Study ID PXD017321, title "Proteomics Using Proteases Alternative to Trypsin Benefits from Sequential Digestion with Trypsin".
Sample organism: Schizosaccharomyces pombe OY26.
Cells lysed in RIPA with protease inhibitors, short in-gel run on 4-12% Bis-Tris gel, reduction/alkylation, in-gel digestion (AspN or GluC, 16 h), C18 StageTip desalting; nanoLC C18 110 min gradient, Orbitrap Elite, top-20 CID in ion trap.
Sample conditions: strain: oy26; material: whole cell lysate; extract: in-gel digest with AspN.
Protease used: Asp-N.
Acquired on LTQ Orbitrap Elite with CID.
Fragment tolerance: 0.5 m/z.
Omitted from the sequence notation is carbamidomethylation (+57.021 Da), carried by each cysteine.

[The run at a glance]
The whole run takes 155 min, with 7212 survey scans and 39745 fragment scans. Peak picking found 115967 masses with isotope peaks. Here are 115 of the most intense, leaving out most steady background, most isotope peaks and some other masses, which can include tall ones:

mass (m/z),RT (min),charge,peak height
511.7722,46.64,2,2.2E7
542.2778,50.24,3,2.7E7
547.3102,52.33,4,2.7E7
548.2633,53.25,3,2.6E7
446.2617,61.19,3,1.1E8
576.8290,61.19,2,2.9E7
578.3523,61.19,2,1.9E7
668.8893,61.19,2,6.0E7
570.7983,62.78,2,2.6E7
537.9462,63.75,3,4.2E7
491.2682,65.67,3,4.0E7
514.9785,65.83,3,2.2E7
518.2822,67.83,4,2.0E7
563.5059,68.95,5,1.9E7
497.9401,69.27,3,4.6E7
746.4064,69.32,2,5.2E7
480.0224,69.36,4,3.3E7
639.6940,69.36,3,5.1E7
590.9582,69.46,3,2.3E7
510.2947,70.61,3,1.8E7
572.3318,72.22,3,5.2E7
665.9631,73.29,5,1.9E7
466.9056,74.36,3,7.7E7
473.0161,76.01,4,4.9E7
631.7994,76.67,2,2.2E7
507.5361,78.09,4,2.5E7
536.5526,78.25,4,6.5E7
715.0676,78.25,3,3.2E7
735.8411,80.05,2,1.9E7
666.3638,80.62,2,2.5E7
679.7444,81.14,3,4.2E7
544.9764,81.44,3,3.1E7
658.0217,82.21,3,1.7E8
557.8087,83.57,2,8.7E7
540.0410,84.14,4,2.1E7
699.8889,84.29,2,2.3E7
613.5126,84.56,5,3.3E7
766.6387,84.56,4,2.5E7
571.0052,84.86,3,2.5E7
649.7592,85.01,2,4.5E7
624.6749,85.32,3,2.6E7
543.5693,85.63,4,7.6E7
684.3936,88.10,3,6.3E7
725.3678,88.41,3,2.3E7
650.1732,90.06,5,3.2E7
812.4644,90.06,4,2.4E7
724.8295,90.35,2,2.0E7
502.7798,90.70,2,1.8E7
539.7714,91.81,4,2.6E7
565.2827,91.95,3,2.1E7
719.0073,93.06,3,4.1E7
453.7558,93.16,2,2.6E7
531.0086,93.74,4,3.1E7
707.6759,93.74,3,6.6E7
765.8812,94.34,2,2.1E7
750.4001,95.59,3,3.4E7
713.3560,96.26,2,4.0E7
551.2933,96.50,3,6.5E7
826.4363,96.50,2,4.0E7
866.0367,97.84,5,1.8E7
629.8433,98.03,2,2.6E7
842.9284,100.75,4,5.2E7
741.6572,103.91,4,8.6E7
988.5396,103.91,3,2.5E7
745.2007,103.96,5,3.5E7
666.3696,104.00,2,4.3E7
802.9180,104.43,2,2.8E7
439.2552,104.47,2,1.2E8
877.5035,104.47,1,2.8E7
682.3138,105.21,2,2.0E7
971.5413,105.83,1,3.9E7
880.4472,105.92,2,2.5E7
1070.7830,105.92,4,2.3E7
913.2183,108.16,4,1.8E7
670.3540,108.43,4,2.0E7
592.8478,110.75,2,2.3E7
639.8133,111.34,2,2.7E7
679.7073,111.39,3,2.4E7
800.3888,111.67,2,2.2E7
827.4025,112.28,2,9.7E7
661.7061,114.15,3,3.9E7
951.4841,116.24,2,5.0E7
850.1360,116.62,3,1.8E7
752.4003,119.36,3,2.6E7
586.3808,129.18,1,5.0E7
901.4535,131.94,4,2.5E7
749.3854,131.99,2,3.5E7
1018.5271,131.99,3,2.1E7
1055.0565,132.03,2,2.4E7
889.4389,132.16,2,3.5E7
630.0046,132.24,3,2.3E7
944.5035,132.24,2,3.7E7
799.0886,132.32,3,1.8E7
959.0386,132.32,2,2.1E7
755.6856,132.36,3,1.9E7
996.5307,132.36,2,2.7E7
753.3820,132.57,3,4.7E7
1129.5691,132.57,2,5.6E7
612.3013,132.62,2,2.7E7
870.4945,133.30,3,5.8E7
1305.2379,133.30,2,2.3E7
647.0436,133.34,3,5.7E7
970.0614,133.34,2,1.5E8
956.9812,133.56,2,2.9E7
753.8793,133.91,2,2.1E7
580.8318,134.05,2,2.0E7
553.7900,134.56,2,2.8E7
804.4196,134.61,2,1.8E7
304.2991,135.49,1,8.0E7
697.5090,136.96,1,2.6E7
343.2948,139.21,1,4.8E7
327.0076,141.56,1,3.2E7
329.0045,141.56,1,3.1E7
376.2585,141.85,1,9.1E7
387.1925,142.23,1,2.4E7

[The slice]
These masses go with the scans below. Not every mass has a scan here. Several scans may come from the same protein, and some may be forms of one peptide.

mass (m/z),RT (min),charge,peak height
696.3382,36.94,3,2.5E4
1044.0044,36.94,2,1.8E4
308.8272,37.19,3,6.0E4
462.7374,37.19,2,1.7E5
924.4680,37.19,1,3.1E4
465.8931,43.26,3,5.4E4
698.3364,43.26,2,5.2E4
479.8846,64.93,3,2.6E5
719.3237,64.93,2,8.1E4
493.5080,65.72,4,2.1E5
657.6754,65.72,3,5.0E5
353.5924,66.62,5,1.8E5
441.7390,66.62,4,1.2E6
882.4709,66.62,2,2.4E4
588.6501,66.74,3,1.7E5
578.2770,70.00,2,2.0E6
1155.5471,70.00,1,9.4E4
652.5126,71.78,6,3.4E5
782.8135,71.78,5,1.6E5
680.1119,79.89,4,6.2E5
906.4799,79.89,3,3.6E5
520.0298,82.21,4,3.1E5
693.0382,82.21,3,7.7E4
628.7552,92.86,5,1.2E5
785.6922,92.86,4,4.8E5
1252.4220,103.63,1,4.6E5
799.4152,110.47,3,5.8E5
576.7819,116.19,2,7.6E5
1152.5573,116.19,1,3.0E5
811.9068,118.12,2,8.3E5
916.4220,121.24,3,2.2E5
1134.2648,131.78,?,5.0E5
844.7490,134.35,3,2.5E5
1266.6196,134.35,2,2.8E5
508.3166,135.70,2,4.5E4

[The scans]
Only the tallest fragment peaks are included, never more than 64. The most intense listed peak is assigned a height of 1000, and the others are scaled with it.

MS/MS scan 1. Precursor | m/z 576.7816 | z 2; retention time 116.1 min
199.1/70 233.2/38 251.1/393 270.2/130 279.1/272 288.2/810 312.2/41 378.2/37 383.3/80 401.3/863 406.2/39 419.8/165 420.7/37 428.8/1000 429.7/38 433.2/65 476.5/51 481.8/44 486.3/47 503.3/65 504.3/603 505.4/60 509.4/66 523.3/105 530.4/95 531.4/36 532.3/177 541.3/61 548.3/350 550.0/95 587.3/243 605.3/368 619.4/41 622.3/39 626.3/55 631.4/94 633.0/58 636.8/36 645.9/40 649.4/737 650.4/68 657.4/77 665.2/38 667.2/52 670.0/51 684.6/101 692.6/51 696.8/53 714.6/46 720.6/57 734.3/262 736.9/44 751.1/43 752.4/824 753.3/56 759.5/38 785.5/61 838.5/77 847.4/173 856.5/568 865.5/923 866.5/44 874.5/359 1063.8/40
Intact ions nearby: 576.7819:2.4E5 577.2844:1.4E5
Labelled peaks:
  288.2 y3
  401.3 y4
  548.3 y5
  649.4 y6
  874.5 y9
  279.1 b2
  433.2 b4
  504.3 b5
  605.3 b6
  752.4 b7
  865.5 b8
  270.2 y3-H2O
  383.3 y4-H2O
  530.4 y5-H2O
  631.4 y6-H2O
  759.5 y8-H2O
  486.3 b5-H2O
  587.3 b6-H2O
  734.3 b7-H2O
  847.4 b8-H2O
  251.1 a2
  505.4 b5 iso1
  531.4 y5-H2O iso1
  650.4 y6 iso1
  753.3 b7 iso1
  866.5 b8 iso1
Top hit: DYPGATFLPTA
P(correct): 99%

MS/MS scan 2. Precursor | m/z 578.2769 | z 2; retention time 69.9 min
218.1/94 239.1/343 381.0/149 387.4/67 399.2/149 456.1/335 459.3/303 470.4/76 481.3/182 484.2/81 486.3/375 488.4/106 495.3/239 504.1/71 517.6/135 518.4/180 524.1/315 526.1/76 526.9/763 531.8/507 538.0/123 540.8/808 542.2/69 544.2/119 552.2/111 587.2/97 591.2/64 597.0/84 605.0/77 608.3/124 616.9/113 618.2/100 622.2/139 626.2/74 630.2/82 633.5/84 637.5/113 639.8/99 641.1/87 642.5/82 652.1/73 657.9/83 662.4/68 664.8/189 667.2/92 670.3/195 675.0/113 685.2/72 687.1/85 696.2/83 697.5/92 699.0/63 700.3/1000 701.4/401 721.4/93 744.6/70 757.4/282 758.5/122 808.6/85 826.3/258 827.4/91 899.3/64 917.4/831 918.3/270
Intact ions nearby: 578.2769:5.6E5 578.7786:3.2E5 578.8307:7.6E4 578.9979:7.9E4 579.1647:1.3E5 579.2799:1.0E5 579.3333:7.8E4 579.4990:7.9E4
Labelled peaks:
  239.1 y2
  399.2 y3
  456.1 y4
  670.3 y6
  826.3 y7
  470.4 y8(2+)
  486.3 b4
  587.2 b5
  700.3 b6
  757.4 b7
  917.4 b8
  459.3 b8(2+)
  540.8 b9(2+)
  381.0 y3-H2O
  652.1 y6-H2O
  899.3 b8-H2O
  701.4 b6 iso1
  758.5 b7 iso1
  827.4 y7 iso1
  918.3 b8 iso1
Top hit: DTIRTLGCYG
P(correct): 99%

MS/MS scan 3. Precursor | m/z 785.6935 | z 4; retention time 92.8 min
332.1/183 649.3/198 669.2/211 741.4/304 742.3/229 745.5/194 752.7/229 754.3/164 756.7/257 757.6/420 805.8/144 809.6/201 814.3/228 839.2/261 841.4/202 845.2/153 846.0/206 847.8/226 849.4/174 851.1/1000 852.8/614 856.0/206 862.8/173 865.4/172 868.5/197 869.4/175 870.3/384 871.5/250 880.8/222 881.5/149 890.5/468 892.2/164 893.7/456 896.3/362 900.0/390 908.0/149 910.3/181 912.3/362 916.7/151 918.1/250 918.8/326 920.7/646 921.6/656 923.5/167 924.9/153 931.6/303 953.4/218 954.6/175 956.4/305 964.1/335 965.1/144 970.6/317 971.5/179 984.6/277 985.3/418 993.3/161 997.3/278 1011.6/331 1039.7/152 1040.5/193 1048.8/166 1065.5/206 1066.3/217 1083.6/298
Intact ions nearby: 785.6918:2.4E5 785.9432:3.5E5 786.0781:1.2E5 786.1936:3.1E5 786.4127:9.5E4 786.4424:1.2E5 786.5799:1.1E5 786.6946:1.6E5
Labelled peaks:
  741.4 y7
  970.6 y9
  1083.6 y10
  870.3 y16(2+)
  920.7 y17(2+)
  1048.8 y19(2+)
  931.6 b8
  852.8 b22(3+)
  332.1 b3-H2O
  984.6 y18(2+) or b26(3+)
  971.5 y9 iso1
Top hit: DSFLKPENLQKTLITNTILTKRPINANG
P(correct): 99%

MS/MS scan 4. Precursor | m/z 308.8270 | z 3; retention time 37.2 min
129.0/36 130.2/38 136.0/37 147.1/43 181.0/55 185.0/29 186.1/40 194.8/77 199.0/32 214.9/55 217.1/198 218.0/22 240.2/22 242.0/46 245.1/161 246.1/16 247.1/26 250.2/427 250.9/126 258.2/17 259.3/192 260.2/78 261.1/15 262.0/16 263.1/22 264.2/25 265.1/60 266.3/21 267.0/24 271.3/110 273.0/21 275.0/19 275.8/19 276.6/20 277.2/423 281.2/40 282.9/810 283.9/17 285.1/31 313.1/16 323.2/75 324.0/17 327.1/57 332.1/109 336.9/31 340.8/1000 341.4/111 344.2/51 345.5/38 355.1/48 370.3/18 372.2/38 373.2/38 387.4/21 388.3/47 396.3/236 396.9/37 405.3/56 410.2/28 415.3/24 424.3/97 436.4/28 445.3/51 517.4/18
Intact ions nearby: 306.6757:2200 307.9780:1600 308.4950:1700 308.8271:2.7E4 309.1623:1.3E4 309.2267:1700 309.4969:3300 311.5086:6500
Labelled peaks:
  147.1 y1
  388.3 y3
  259.3 y4(2+)
  340.8 y5(2+)
  245.1 b2
  250.2 y4-H2O(2+)
  396.3 y6-H2O(2+)
  217.1 a2
  136.0 imm. Y
Top hit: DEYEKLK
P(correct): 99%

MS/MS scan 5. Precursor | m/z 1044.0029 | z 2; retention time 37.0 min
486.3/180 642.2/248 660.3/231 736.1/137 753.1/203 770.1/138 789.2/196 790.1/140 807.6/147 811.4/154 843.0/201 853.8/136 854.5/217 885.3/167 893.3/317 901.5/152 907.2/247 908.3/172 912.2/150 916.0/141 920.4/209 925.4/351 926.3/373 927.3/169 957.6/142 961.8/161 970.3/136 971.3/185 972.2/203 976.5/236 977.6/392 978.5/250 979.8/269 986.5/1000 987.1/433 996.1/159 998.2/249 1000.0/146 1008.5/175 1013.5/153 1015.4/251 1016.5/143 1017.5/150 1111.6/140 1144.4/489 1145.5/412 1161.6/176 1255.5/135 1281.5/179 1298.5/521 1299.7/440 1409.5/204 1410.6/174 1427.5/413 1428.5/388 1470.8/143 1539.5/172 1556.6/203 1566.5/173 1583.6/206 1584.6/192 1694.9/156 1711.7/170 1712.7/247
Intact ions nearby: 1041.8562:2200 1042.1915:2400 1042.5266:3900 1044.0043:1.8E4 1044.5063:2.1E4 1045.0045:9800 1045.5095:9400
Labelled peaks:
  976.5 y9
  1161.6 y11
  1298.5 y12
  1427.5 y13
  1556.6 y14
  843.0 y15(2+)
  893.3 y16(2+)
  986.5 y18(2+)
  660.3 b6
  789.2 b7
  926.3 b8
  1111.6 b10
  1255.5 b12
  1470.8 b14
  1583.6 b15
  1711.7 b16
  486.3 y4-H2O
  1015.4 y10-H2O
  1281.5 y12-NH3
  1409.5 y13-H2O
  1539.5 y14-NH3
  977.6 y18-H2O(2+)
  642.2 b6-H2O
  927.3 b8 iso1
  1016.5 y10-H2O iso1
  1299.7 y12 iso1
  1410.6 y13-H2O iso1
  1428.5 y13 iso1
  1584.6 b15 iso1
Top hit: DSVTKEEHQGGSNTLQQTK
P(correct): 99%

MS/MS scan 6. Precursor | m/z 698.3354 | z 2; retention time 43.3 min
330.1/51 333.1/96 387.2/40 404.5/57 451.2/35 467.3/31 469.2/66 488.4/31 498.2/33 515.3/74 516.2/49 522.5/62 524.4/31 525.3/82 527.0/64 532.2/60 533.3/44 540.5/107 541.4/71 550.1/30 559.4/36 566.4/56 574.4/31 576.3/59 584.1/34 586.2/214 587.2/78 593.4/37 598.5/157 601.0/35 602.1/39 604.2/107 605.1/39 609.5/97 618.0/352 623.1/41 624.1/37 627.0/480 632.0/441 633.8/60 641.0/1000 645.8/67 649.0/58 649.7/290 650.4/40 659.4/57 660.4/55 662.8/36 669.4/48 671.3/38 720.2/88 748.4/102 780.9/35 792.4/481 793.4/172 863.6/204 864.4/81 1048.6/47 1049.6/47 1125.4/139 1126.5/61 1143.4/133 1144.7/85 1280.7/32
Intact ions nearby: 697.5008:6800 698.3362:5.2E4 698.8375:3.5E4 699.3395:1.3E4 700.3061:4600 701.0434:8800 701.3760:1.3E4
Labelled peaks:
  566.4 y5
  792.4 y7
  863.6 y8
  1048.6 y10
  598.5 y11(2+)
  633.8 y12(2+)
  604.2 b6
  1143.4 b11
  1280.7 b12
  641.0 b12(2+)
  330.1 b3-H2O
  387.2 b4-H2O
  515.3 b5-H2O
  586.2 b6-H2O
  1125.4 b11-H2O
  576.3 a6
  605.1 b6 iso1
  793.4 y7 iso1
  864.4 y8 iso1
Top hit: EAFGQAPENKAHP
P(correct): 99%

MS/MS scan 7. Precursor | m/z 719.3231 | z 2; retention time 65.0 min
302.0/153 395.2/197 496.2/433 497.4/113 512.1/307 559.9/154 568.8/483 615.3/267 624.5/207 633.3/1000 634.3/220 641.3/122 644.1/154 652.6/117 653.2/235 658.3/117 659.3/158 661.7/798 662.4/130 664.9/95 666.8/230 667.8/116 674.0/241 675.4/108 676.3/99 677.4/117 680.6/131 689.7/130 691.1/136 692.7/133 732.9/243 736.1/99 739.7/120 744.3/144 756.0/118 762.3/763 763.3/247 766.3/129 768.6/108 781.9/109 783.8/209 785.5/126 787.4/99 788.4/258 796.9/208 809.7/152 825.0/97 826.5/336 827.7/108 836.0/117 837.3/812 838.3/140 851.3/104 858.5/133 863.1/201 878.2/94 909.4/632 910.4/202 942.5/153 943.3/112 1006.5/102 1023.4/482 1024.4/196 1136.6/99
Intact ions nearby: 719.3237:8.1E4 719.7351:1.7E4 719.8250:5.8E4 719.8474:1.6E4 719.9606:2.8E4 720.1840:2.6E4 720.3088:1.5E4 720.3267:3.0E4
Labelled peaks:
  395.2 y3
  496.2 y4
  633.3 y5
  762.3 y6
  909.4 y7
  1023.4 y8
  1136.6 y9
  568.8 y9(2+)
  661.7 y11(2+)
  302.0 b3
  744.3 y6-H2O
  658.3 b6-H2O
  787.4 b7-H2O
  512.1 b5-NH3 or y8(2+)
  497.4 y4 iso1
  634.3 y5 iso1
  763.3 y6 iso1
  910.4 y7 iso1
  1024.4 y8 iso1
Top hit: DGELNFEHTYGR
P(correct): 99%

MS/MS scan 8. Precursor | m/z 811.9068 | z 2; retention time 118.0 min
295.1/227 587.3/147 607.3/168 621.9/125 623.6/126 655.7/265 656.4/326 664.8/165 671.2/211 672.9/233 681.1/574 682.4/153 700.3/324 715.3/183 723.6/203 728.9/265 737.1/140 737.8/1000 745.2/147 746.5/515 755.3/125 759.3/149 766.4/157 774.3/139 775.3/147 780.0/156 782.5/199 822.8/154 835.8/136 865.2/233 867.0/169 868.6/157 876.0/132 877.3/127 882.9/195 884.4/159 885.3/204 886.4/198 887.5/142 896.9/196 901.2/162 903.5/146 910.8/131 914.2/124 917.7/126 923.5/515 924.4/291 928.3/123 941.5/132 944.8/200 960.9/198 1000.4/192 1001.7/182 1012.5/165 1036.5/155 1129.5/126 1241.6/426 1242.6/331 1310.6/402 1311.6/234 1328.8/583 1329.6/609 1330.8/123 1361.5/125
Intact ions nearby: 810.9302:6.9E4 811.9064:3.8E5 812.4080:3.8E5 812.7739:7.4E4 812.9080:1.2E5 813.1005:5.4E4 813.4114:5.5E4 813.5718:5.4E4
Labelled peaks:
  295.1 y2
  923.5 y7
  1036.5 y8
  587.3 b5
  700.3 b6
  1000.4 b8
  1241.6 b10
  1328.8 b11
  746.5 b12(2+)
  1310.6 b11-H2O
  924.4 y7 iso1
  1242.6 b10 iso1
  1311.6 b11-H2O iso1
Top hit: DDQVEIWNKLSYI
P(correct): 99%

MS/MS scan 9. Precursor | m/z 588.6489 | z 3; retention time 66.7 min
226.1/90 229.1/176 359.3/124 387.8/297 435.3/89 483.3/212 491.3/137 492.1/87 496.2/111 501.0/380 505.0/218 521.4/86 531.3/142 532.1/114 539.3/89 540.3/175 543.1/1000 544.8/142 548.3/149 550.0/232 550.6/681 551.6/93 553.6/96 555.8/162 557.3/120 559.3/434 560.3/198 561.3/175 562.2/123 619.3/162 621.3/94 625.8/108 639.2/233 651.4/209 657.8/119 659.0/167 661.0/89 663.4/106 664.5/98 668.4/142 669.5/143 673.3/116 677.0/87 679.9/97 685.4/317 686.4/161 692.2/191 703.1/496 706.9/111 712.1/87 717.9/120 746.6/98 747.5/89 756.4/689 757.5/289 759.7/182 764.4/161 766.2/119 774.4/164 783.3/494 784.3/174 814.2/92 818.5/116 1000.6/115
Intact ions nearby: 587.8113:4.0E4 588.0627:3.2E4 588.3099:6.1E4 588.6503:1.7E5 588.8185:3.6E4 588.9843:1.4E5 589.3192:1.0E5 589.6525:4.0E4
Labelled peaks:
  685.4 y5
  756.4 y6
  491.3 y8(2+)
  548.3 y9(2+)
  673.3 y11(2+)
  550.6 y13(3+)
  669.5 b5
  783.3 b6
  505.0 b8(2+)
  540.3 b9(2+)
  668.4 y5-NH3
  651.4 b5-H2O
  686.4 y5 iso1
  757.5 y6 iso1
  784.3 b6 iso1
Top hit: DRFYSNPKAIFRLH
P(correct): 90%

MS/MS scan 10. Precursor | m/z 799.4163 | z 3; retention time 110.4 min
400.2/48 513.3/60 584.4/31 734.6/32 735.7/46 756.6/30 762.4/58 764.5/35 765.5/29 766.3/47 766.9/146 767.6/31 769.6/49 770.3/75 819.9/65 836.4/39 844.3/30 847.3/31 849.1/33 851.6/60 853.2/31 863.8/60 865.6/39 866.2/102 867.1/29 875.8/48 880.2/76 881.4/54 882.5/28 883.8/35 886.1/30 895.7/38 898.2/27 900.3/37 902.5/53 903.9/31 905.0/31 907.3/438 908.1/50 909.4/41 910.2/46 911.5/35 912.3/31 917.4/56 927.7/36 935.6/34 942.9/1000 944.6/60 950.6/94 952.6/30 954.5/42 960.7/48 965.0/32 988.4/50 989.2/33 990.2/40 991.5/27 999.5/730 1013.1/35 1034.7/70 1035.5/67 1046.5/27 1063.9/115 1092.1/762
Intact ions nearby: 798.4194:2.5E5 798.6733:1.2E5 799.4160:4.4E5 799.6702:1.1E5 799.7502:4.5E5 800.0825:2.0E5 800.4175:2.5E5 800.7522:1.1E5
Labelled peaks:
  907.3 y17(2+)
  942.9 y18(2+)
  999.5 y19(2+)
  1092.1 y22(2+)
  400.2 b5
  513.3 b6
  584.4 b7
Top hit: DVGGAIAPAAEVGKEVINEVENSK
P(correct): 90%

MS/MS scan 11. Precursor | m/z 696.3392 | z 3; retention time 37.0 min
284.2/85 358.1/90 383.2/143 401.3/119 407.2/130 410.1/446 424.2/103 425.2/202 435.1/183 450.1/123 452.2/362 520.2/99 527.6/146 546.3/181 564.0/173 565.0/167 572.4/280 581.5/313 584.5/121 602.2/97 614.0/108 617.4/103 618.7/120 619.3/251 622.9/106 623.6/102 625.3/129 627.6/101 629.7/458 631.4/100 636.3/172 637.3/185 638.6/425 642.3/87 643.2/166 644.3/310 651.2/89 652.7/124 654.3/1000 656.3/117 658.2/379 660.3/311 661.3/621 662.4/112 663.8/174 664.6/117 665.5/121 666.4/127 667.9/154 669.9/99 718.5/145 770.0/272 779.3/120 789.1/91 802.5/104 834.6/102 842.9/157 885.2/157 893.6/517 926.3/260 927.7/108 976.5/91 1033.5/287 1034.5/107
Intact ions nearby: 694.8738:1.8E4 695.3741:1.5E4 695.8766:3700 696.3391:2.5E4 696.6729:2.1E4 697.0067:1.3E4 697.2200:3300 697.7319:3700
Same neutral mass as scan 5, at another charge and at about the same time. Shared peaks include that scan's b6, b8, y9, y15(2+) and y16(2+).
Labelled peaks:
  617.4 y5
  718.5 y6
  976.5 y9
  1033.5 y10
  581.5 y11(2+)
  842.9 y15(2+)
  893.6 y16(2+)
  658.2 y18(3+)
  660.3 b6
  926.3 b8
  358.1 y3-H2O
  1034.5 y10 iso1
Top hit: DSVTKEEHQGGSNTLQQTK
P(correct): 99%

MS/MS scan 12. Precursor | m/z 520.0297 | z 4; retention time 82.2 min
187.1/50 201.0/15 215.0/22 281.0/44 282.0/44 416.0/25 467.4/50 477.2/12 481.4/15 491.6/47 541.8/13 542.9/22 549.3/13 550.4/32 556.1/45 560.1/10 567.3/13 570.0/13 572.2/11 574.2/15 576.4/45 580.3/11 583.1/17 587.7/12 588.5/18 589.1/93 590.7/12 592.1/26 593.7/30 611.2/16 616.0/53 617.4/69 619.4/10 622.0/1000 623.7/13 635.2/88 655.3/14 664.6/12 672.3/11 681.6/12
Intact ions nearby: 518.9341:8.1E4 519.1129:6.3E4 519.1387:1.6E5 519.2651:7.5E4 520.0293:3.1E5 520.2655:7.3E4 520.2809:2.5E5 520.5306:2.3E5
Labelled peaks:
  592.1 y10(2+)
  622.0 y15(3+)
  215.0 b2
  187.1 a2
  589.1 y14(3+) or b10-NH3(2+)
Top hit: DVVDRFYSNPKAIFRLH
P(correct): 85%
Runners-up: none of these [15%]

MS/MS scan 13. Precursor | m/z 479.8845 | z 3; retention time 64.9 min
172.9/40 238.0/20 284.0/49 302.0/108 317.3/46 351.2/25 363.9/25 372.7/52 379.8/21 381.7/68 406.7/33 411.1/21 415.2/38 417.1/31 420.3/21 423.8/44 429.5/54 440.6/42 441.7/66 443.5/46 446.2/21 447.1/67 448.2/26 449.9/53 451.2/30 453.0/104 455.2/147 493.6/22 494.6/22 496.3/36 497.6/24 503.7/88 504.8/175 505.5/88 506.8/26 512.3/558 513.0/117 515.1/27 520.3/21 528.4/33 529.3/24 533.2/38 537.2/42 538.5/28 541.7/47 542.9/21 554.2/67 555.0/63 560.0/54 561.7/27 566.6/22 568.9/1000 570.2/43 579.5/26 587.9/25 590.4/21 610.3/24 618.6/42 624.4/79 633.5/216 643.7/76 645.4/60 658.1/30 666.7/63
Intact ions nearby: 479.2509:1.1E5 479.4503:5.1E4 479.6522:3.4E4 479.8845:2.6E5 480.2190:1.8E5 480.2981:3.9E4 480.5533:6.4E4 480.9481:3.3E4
The same neutral mass as scan 7, in a different charge state and at about the same time. Recurring here: that scan's b3, y4 and y9(2+).
Labelled peaks:
  496.3 y4
  455.2 y7(2+)
  512.3 y8(2+)
  568.9 y9(2+)
  302.0 b3
  415.2 b4
  503.7 y8-NH3(2+) or y8-H2O(2+)
  633.5 y10(2+) or y5
Top hit: DGELNFEHTYGR
P(correct): 99%

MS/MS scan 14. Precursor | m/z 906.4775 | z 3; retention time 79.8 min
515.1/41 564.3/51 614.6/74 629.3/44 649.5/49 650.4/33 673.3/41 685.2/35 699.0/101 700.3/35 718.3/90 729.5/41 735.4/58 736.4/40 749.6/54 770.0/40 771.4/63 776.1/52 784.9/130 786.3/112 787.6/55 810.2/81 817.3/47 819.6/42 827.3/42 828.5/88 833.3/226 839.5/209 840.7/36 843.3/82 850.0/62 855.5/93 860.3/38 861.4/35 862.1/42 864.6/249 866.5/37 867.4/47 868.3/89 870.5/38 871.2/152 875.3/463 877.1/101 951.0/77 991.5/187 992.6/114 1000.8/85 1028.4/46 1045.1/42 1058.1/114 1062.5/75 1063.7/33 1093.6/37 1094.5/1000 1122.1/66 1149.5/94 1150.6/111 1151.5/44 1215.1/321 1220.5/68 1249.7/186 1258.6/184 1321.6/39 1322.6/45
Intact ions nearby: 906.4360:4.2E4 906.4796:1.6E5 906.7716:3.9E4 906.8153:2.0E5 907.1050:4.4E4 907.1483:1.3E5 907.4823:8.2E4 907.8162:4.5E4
Labelled peaks:
  718.3 y7
  817.3 y8
  991.5 y10
  1062.5 y11
  1149.5 y12
  1220.5 y13
  1321.6 y14
  868.3 y27(3+)
  673.3 b6
  786.3 b7
  843.3 b8
  1028.4 b10
  564.3 b11(2+)
  699.0 b14(2+)
  784.9 b16(2+)
  828.5 b17(2+)
  951.0 b20(2+)
  1000.8 b21(2+)
  1150.6 b24(2+)
  1215.1 b25(2+)
  810.2 b25(3+)
  1258.6 b26(2+)
  877.1 b27(3+)
  700.3 y7-H2O
  992.6 y10 iso1
Top hit: DAAMQRLGGKVVAVTASASSVNKGESLA
P(correct): 99%

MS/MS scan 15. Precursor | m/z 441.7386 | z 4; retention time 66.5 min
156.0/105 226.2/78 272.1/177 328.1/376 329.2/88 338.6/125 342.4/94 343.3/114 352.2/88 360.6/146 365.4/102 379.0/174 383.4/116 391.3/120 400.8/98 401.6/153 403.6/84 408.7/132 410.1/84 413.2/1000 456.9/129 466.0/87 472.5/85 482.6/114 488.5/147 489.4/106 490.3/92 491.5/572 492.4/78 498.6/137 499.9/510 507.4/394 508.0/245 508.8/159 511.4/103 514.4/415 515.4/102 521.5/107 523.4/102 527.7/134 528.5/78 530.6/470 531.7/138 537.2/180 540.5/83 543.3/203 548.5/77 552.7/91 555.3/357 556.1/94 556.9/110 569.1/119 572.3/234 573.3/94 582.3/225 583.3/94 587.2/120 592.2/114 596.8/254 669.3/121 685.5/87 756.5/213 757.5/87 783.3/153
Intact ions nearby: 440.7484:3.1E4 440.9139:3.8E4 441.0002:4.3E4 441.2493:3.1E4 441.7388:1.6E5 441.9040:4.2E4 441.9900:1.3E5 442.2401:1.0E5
The same neutral mass as scan 9, at another charge and at about the same time. Shared peaks include scan 9's b5, b6, b9(2+), y5, y6, y8(2+) and y9(2+).
Labelled peaks:
  572.3 y4
  685.5 y5
  756.5 y6
  491.5 y8(2+)
  328.1 y8(3+)
  548.5 y9(2+)
  272.1 b2
  582.3 b4
  669.3 b5
  783.3 b6
  540.5 b9(2+)
  596.8 b10(2+)
  555.3 y4-NH3
  556.1 y4-NH3 iso1
  573.3 y4 iso1
  583.3 b4 iso1
  757.5 y6 iso1
Top hit: DRFYSNPKAIFRLH
P(correct): 99%

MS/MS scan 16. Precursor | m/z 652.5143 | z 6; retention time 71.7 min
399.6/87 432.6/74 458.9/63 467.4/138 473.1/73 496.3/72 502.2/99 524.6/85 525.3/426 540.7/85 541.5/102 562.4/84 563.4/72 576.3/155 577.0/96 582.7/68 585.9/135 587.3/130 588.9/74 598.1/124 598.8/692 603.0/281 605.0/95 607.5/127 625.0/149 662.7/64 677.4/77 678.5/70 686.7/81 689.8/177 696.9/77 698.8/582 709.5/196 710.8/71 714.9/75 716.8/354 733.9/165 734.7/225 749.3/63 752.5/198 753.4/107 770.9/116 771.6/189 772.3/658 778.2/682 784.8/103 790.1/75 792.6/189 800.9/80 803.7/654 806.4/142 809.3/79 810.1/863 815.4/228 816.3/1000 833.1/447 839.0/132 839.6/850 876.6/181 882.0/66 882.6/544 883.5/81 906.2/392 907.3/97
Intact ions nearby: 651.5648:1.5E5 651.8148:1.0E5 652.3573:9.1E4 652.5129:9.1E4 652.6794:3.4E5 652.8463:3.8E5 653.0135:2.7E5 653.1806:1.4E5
Labelled peaks:
  496.3 y9(2+)
  752.5 b14(2+)
  716.8 b21(3+)
  677.4 y6-H2O
  882.6 y17(2+) or b26(3+)
Top hit: DKSKATRKVSALMSPGLPHAAPSLAEAFGQAPENKAHP
P(correct): 90%

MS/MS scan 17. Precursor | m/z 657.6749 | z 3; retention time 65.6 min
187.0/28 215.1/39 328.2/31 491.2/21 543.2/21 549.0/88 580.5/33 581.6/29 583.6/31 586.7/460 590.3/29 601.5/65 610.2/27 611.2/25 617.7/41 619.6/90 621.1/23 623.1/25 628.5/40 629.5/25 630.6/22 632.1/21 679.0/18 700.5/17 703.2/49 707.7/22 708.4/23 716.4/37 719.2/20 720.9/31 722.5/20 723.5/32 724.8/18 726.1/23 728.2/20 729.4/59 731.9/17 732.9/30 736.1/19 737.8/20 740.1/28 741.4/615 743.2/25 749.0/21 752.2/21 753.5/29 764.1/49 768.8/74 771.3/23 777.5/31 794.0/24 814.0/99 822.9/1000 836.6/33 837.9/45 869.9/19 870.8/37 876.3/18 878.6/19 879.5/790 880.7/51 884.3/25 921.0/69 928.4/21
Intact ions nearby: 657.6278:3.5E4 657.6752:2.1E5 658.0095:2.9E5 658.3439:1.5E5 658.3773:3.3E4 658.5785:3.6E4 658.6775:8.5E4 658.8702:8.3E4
Labelled peaks:
  708.4 y6
  836.6 y7
  741.4 y12(2+)
  822.9 y13(2+)
  549.0 y13(3+)
  586.7 y14(3+)
  619.6 y15(3+)
  215.1 b2
  328.2 b3
  491.2 b4
Top hit: DVLYCTRVQKERFASV
P(correct): 99%

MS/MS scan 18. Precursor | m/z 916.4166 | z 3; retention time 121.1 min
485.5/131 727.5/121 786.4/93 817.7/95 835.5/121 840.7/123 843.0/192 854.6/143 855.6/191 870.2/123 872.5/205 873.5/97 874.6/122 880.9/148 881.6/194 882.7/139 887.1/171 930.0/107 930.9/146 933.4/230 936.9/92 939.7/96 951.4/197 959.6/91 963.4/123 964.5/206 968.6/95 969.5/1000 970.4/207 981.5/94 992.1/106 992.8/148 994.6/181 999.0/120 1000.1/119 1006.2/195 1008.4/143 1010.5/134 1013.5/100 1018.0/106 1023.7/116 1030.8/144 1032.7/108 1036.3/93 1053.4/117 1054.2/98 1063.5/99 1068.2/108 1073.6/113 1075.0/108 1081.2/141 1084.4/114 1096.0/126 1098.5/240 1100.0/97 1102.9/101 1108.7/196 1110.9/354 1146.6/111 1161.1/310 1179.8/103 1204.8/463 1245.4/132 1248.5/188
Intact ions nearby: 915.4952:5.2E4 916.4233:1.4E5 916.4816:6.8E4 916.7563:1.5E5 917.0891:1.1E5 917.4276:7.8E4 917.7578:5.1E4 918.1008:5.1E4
Labelled peaks:
  872.5 y8
  969.5 y9
  1245.4 y11
  1006.2 y17(2+)
  963.4 b8
  1032.7 b17(2+)
  1110.9 b18(2+)
  1161.1 b19(2+)
  1204.8 b20(2+)
  1098.5 y10 or y19(2+)
  873.5 y8 iso1
  970.4 y9 iso1
Top hit: DLCYGKLLCTMFFEPSTRTSSSF
P(correct): 90%

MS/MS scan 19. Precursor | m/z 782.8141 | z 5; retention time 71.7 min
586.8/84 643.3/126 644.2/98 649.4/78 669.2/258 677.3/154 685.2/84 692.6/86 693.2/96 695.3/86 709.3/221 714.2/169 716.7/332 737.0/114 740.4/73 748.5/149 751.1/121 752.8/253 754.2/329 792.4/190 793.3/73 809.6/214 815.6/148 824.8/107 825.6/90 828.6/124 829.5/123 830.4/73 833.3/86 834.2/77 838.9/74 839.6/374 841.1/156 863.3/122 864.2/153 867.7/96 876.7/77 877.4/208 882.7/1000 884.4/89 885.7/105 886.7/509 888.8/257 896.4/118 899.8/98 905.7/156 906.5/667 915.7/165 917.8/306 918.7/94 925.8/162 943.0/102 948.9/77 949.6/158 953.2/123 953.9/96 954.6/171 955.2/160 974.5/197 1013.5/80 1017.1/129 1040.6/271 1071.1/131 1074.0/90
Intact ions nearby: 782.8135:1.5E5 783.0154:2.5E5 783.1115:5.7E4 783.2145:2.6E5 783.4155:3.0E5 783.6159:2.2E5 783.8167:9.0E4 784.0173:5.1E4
Labelled peaks:
  695.3 y6
  792.4 y7
  863.3 y8
  915.7 b8
  716.7 b21(3+)
  839.6 b25(3+)
  793.3 y7 iso1
Top hit: DKSKATRKVSALMSPGLPHAAPSLAEAFGQAPENKAHP
P(correct): 90%

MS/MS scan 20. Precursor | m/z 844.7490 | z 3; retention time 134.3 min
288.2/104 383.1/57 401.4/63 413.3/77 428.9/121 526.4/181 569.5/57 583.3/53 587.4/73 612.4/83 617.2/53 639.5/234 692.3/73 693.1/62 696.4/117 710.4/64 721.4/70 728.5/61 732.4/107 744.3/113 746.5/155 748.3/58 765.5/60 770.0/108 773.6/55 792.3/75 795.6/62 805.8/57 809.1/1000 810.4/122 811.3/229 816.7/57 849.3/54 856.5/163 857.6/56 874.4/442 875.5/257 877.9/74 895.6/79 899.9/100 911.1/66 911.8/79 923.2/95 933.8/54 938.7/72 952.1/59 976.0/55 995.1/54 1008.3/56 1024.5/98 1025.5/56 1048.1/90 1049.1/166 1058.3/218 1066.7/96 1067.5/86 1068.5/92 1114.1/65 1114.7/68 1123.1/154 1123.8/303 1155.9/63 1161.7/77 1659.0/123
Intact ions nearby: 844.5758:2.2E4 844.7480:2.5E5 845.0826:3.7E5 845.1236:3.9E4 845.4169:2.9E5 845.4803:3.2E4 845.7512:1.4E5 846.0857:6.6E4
Relative to scan 1, this peptide measures about 1379.68 Da heavier. The peaks in common include that scan's y3 and y9. Shifted by that mass: that scan's b2 to 1659.0 (b14 here).
Labelled peaks:
  288.2 y3
  874.4 y9
  1024.5 b9
  748.3 b13(2+)
  1659.0 b14
  1066.7 b19(2+)
  1123.1 b20(2+)
  856.5 y9-H2O
  746.5 b7-H2O
  1114.1 b20-H2O(2+)
  857.6 y9-H2O iso1
  875.5 y9 iso1
  1025.5 b9 iso1
Top hit: DVSVYSLFLNQNDYPGATFLPTA
P(correct): 60%
Runners-up: none of these [40%]

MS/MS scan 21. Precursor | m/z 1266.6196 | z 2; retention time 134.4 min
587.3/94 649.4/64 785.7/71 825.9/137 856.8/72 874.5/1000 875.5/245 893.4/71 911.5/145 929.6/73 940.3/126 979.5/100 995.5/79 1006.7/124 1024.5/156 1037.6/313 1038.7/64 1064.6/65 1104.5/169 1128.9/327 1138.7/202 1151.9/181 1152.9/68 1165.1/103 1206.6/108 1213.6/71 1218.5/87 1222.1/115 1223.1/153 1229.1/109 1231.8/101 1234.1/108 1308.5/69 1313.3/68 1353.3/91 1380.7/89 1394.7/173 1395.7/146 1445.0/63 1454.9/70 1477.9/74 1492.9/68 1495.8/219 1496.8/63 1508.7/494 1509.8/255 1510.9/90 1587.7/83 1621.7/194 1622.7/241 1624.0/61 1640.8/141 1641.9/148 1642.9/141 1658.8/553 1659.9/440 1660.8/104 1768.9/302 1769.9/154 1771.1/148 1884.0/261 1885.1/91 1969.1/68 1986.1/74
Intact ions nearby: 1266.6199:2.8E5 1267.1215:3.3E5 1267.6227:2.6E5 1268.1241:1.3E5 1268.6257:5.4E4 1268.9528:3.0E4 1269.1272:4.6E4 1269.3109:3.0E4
Against scan 1, this peptide measures about 1379.68 Da heavier. Shared peaks include that scan's y6 and y9. Moved by the same mass: scan 1's b2 to 1658.8 (b14 here), b5 to 1884.0 (b17 here).
Labelled peaks:
  649.4 y6
  874.5 y9
  1037.6 y10
  1394.7 y13
  1508.7 y14
  1621.7 y15
  1768.9 y16
  1969.1 y18
  911.5 b8
  1024.5 b9
  1138.7 b10
  1380.7 b12
  1495.8 b13
  1658.8 b14
  1884.0 b17
  893.4 b8-H2O
  1006.7 b9-H2O
  1477.9 b13-H2O
  1640.8 b14-H2O
  875.5 y9 iso1
  1038.7 y10 iso1
  1395.7 y13 iso1
  1496.8 b13 iso1
  1509.8 y14 iso1
  1622.7 y15 iso1
  1641.9 b14-H2O iso1
  1659.9 b14 iso1
  1769.9 y16 iso1
  1885.1 b17 iso1
Top hit: DVSVYSLFLNQNDYPGATFLPTA
P(correct): 90%

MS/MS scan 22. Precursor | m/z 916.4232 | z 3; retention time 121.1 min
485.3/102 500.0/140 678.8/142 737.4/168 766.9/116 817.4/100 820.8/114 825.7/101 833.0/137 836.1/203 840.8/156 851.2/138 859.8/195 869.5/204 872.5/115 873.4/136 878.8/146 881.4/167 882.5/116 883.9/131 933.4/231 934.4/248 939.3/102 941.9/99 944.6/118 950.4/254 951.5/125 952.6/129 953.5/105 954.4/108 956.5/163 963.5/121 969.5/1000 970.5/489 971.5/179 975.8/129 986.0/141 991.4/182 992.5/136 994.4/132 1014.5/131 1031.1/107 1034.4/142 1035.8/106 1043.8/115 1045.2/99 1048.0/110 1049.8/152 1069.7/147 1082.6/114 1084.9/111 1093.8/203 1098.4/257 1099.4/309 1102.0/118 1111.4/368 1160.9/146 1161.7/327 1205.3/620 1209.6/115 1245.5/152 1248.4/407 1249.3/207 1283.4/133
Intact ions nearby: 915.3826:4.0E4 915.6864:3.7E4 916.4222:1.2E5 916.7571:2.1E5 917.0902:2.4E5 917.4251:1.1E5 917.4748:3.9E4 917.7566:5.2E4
Same precursor as scan 18 and at about the same time. Recurring here: that scan's b8, b19(2+), y8, y9 and y11.
Labelled peaks:
  872.5 y8
  969.5 y9
  1245.5 y11
  737.4 b6
  963.5 b8
  825.7 b13(2+)
  1160.9 b19(2+)
  1248.4 b21(2+)
  1098.4 y10 or y19(2+)
  970.5 y9 iso1
Top hit: DLCYGKLLCTMFFEPSTRTSSSF
P(correct): 90%

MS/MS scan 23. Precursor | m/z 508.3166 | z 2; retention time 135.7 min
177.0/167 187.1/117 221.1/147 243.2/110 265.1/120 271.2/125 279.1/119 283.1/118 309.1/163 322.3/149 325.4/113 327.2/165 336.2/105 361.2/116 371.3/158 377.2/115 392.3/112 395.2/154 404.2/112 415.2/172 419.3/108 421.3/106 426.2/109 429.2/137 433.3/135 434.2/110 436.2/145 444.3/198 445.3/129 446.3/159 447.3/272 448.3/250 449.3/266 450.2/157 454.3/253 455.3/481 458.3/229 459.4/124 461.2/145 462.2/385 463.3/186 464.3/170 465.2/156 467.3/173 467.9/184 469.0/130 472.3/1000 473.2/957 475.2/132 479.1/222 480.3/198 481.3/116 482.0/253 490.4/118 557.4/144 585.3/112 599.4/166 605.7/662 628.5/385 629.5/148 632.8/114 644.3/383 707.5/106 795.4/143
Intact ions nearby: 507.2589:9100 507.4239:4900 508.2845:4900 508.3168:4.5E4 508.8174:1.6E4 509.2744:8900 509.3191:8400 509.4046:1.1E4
Labelled peaks: no assignments
Top hit: not identified

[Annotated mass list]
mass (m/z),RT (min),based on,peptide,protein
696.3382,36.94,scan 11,DSVTKEEHQGGSNTLQQTK,vma8
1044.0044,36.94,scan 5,DSVTKEEHQGGSNTLQQTK,vma8
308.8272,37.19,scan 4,DEYEKLK,ura1
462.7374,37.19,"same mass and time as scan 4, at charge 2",DEYEKLK,ura1
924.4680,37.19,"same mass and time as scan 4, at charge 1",DEYEKLK,ura1
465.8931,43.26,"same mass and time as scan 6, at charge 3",EAFGQAPENKAHP,ura1
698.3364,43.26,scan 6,EAFGQAPENKAHP,ura1
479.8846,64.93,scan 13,DGELNFEHTYGR,ura1
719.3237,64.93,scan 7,DGELNFEHTYGR,ura1
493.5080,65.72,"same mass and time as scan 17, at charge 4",DVLYCTRVQKERFASV,ura1
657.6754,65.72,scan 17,DVLYCTRVQKERFASV,ura1
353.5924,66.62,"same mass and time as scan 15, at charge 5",DRFYSNPKAIFRLH,ura1
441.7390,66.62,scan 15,DRFYSNPKAIFRLH,ura1
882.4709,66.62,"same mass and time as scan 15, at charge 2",DRFYSNPKAIFRLH,ura1
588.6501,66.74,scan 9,DRFYSNPKAIFRLH,ura1
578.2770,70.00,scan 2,DTIRTLGCYG,ura1
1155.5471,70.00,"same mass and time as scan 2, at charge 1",DTIRTLGCYG,ura1
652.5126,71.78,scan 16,DKSKATRKVSALMSPGLPHAAPSLAEAFGQAPENKAHP,ura1
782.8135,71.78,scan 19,DKSKATRKVSALMSPGLPHAAPSLAEAFGQAPENKAHP,ura1
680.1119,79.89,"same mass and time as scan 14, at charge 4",DAAMQRLGGKVVAVTASASSVNKGESLA,ura1
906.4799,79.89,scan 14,DAAMQRLGGKVVAVTASASSVNKGESLA,ura1
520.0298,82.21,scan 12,DVVDRFYSNPKAIFRLH,ura1
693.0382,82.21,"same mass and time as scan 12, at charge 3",DVVDRFYSNPKAIFRLH,ura1
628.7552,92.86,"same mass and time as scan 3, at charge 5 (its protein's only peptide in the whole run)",DSFLKPENLQKTLITNTILTKRPINANG,gmh2 (rests on one peptide)
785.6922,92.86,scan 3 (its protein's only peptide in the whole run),DSFLKPENLQKTLITNTILTKRPINANG,gmh2 (rests on one peptide)
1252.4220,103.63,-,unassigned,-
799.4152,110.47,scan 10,DVGGAIAPAAEVGKEVINEVENSK,vma8
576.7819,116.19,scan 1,DYPGATFLPTA,ura1
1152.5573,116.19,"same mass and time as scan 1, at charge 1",DYPGATFLPTA,ura1
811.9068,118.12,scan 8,DDQVEIWNKLSYI,ura1
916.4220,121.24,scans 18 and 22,DLCYGKLLCTMFFEPSTRTSSSF,ura1
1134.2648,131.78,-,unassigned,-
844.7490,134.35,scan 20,DVSVYSLFLNQNDYPGATFLPTA (uncertain),"ura1, if the peptide is right"
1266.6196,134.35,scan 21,DVSVYSLFLNQNDYPGATFLPTA,ura1
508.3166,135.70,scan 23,unassigned,-

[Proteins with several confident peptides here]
- Scans 1, 2, 4, 6, 7, 8, 9, 12, 13, 14, 15, 16, 17, 18, 19, 21 and 22: 13 peptides of Multifunctional protein ura1 (ura1, Q09794). These scans cover residues 1708-1743, 1789-1805, 1852-1863, 1872-1909, 1971-2031 and 2154-2176 of its 2244 residues. Scan 20 may belong here too.
- Scans 5, 10 and 11: 2 peptides of V-type proton ATPase subunit D (vma8, O59823). These scans cover residues 218-260 of its 285 residues.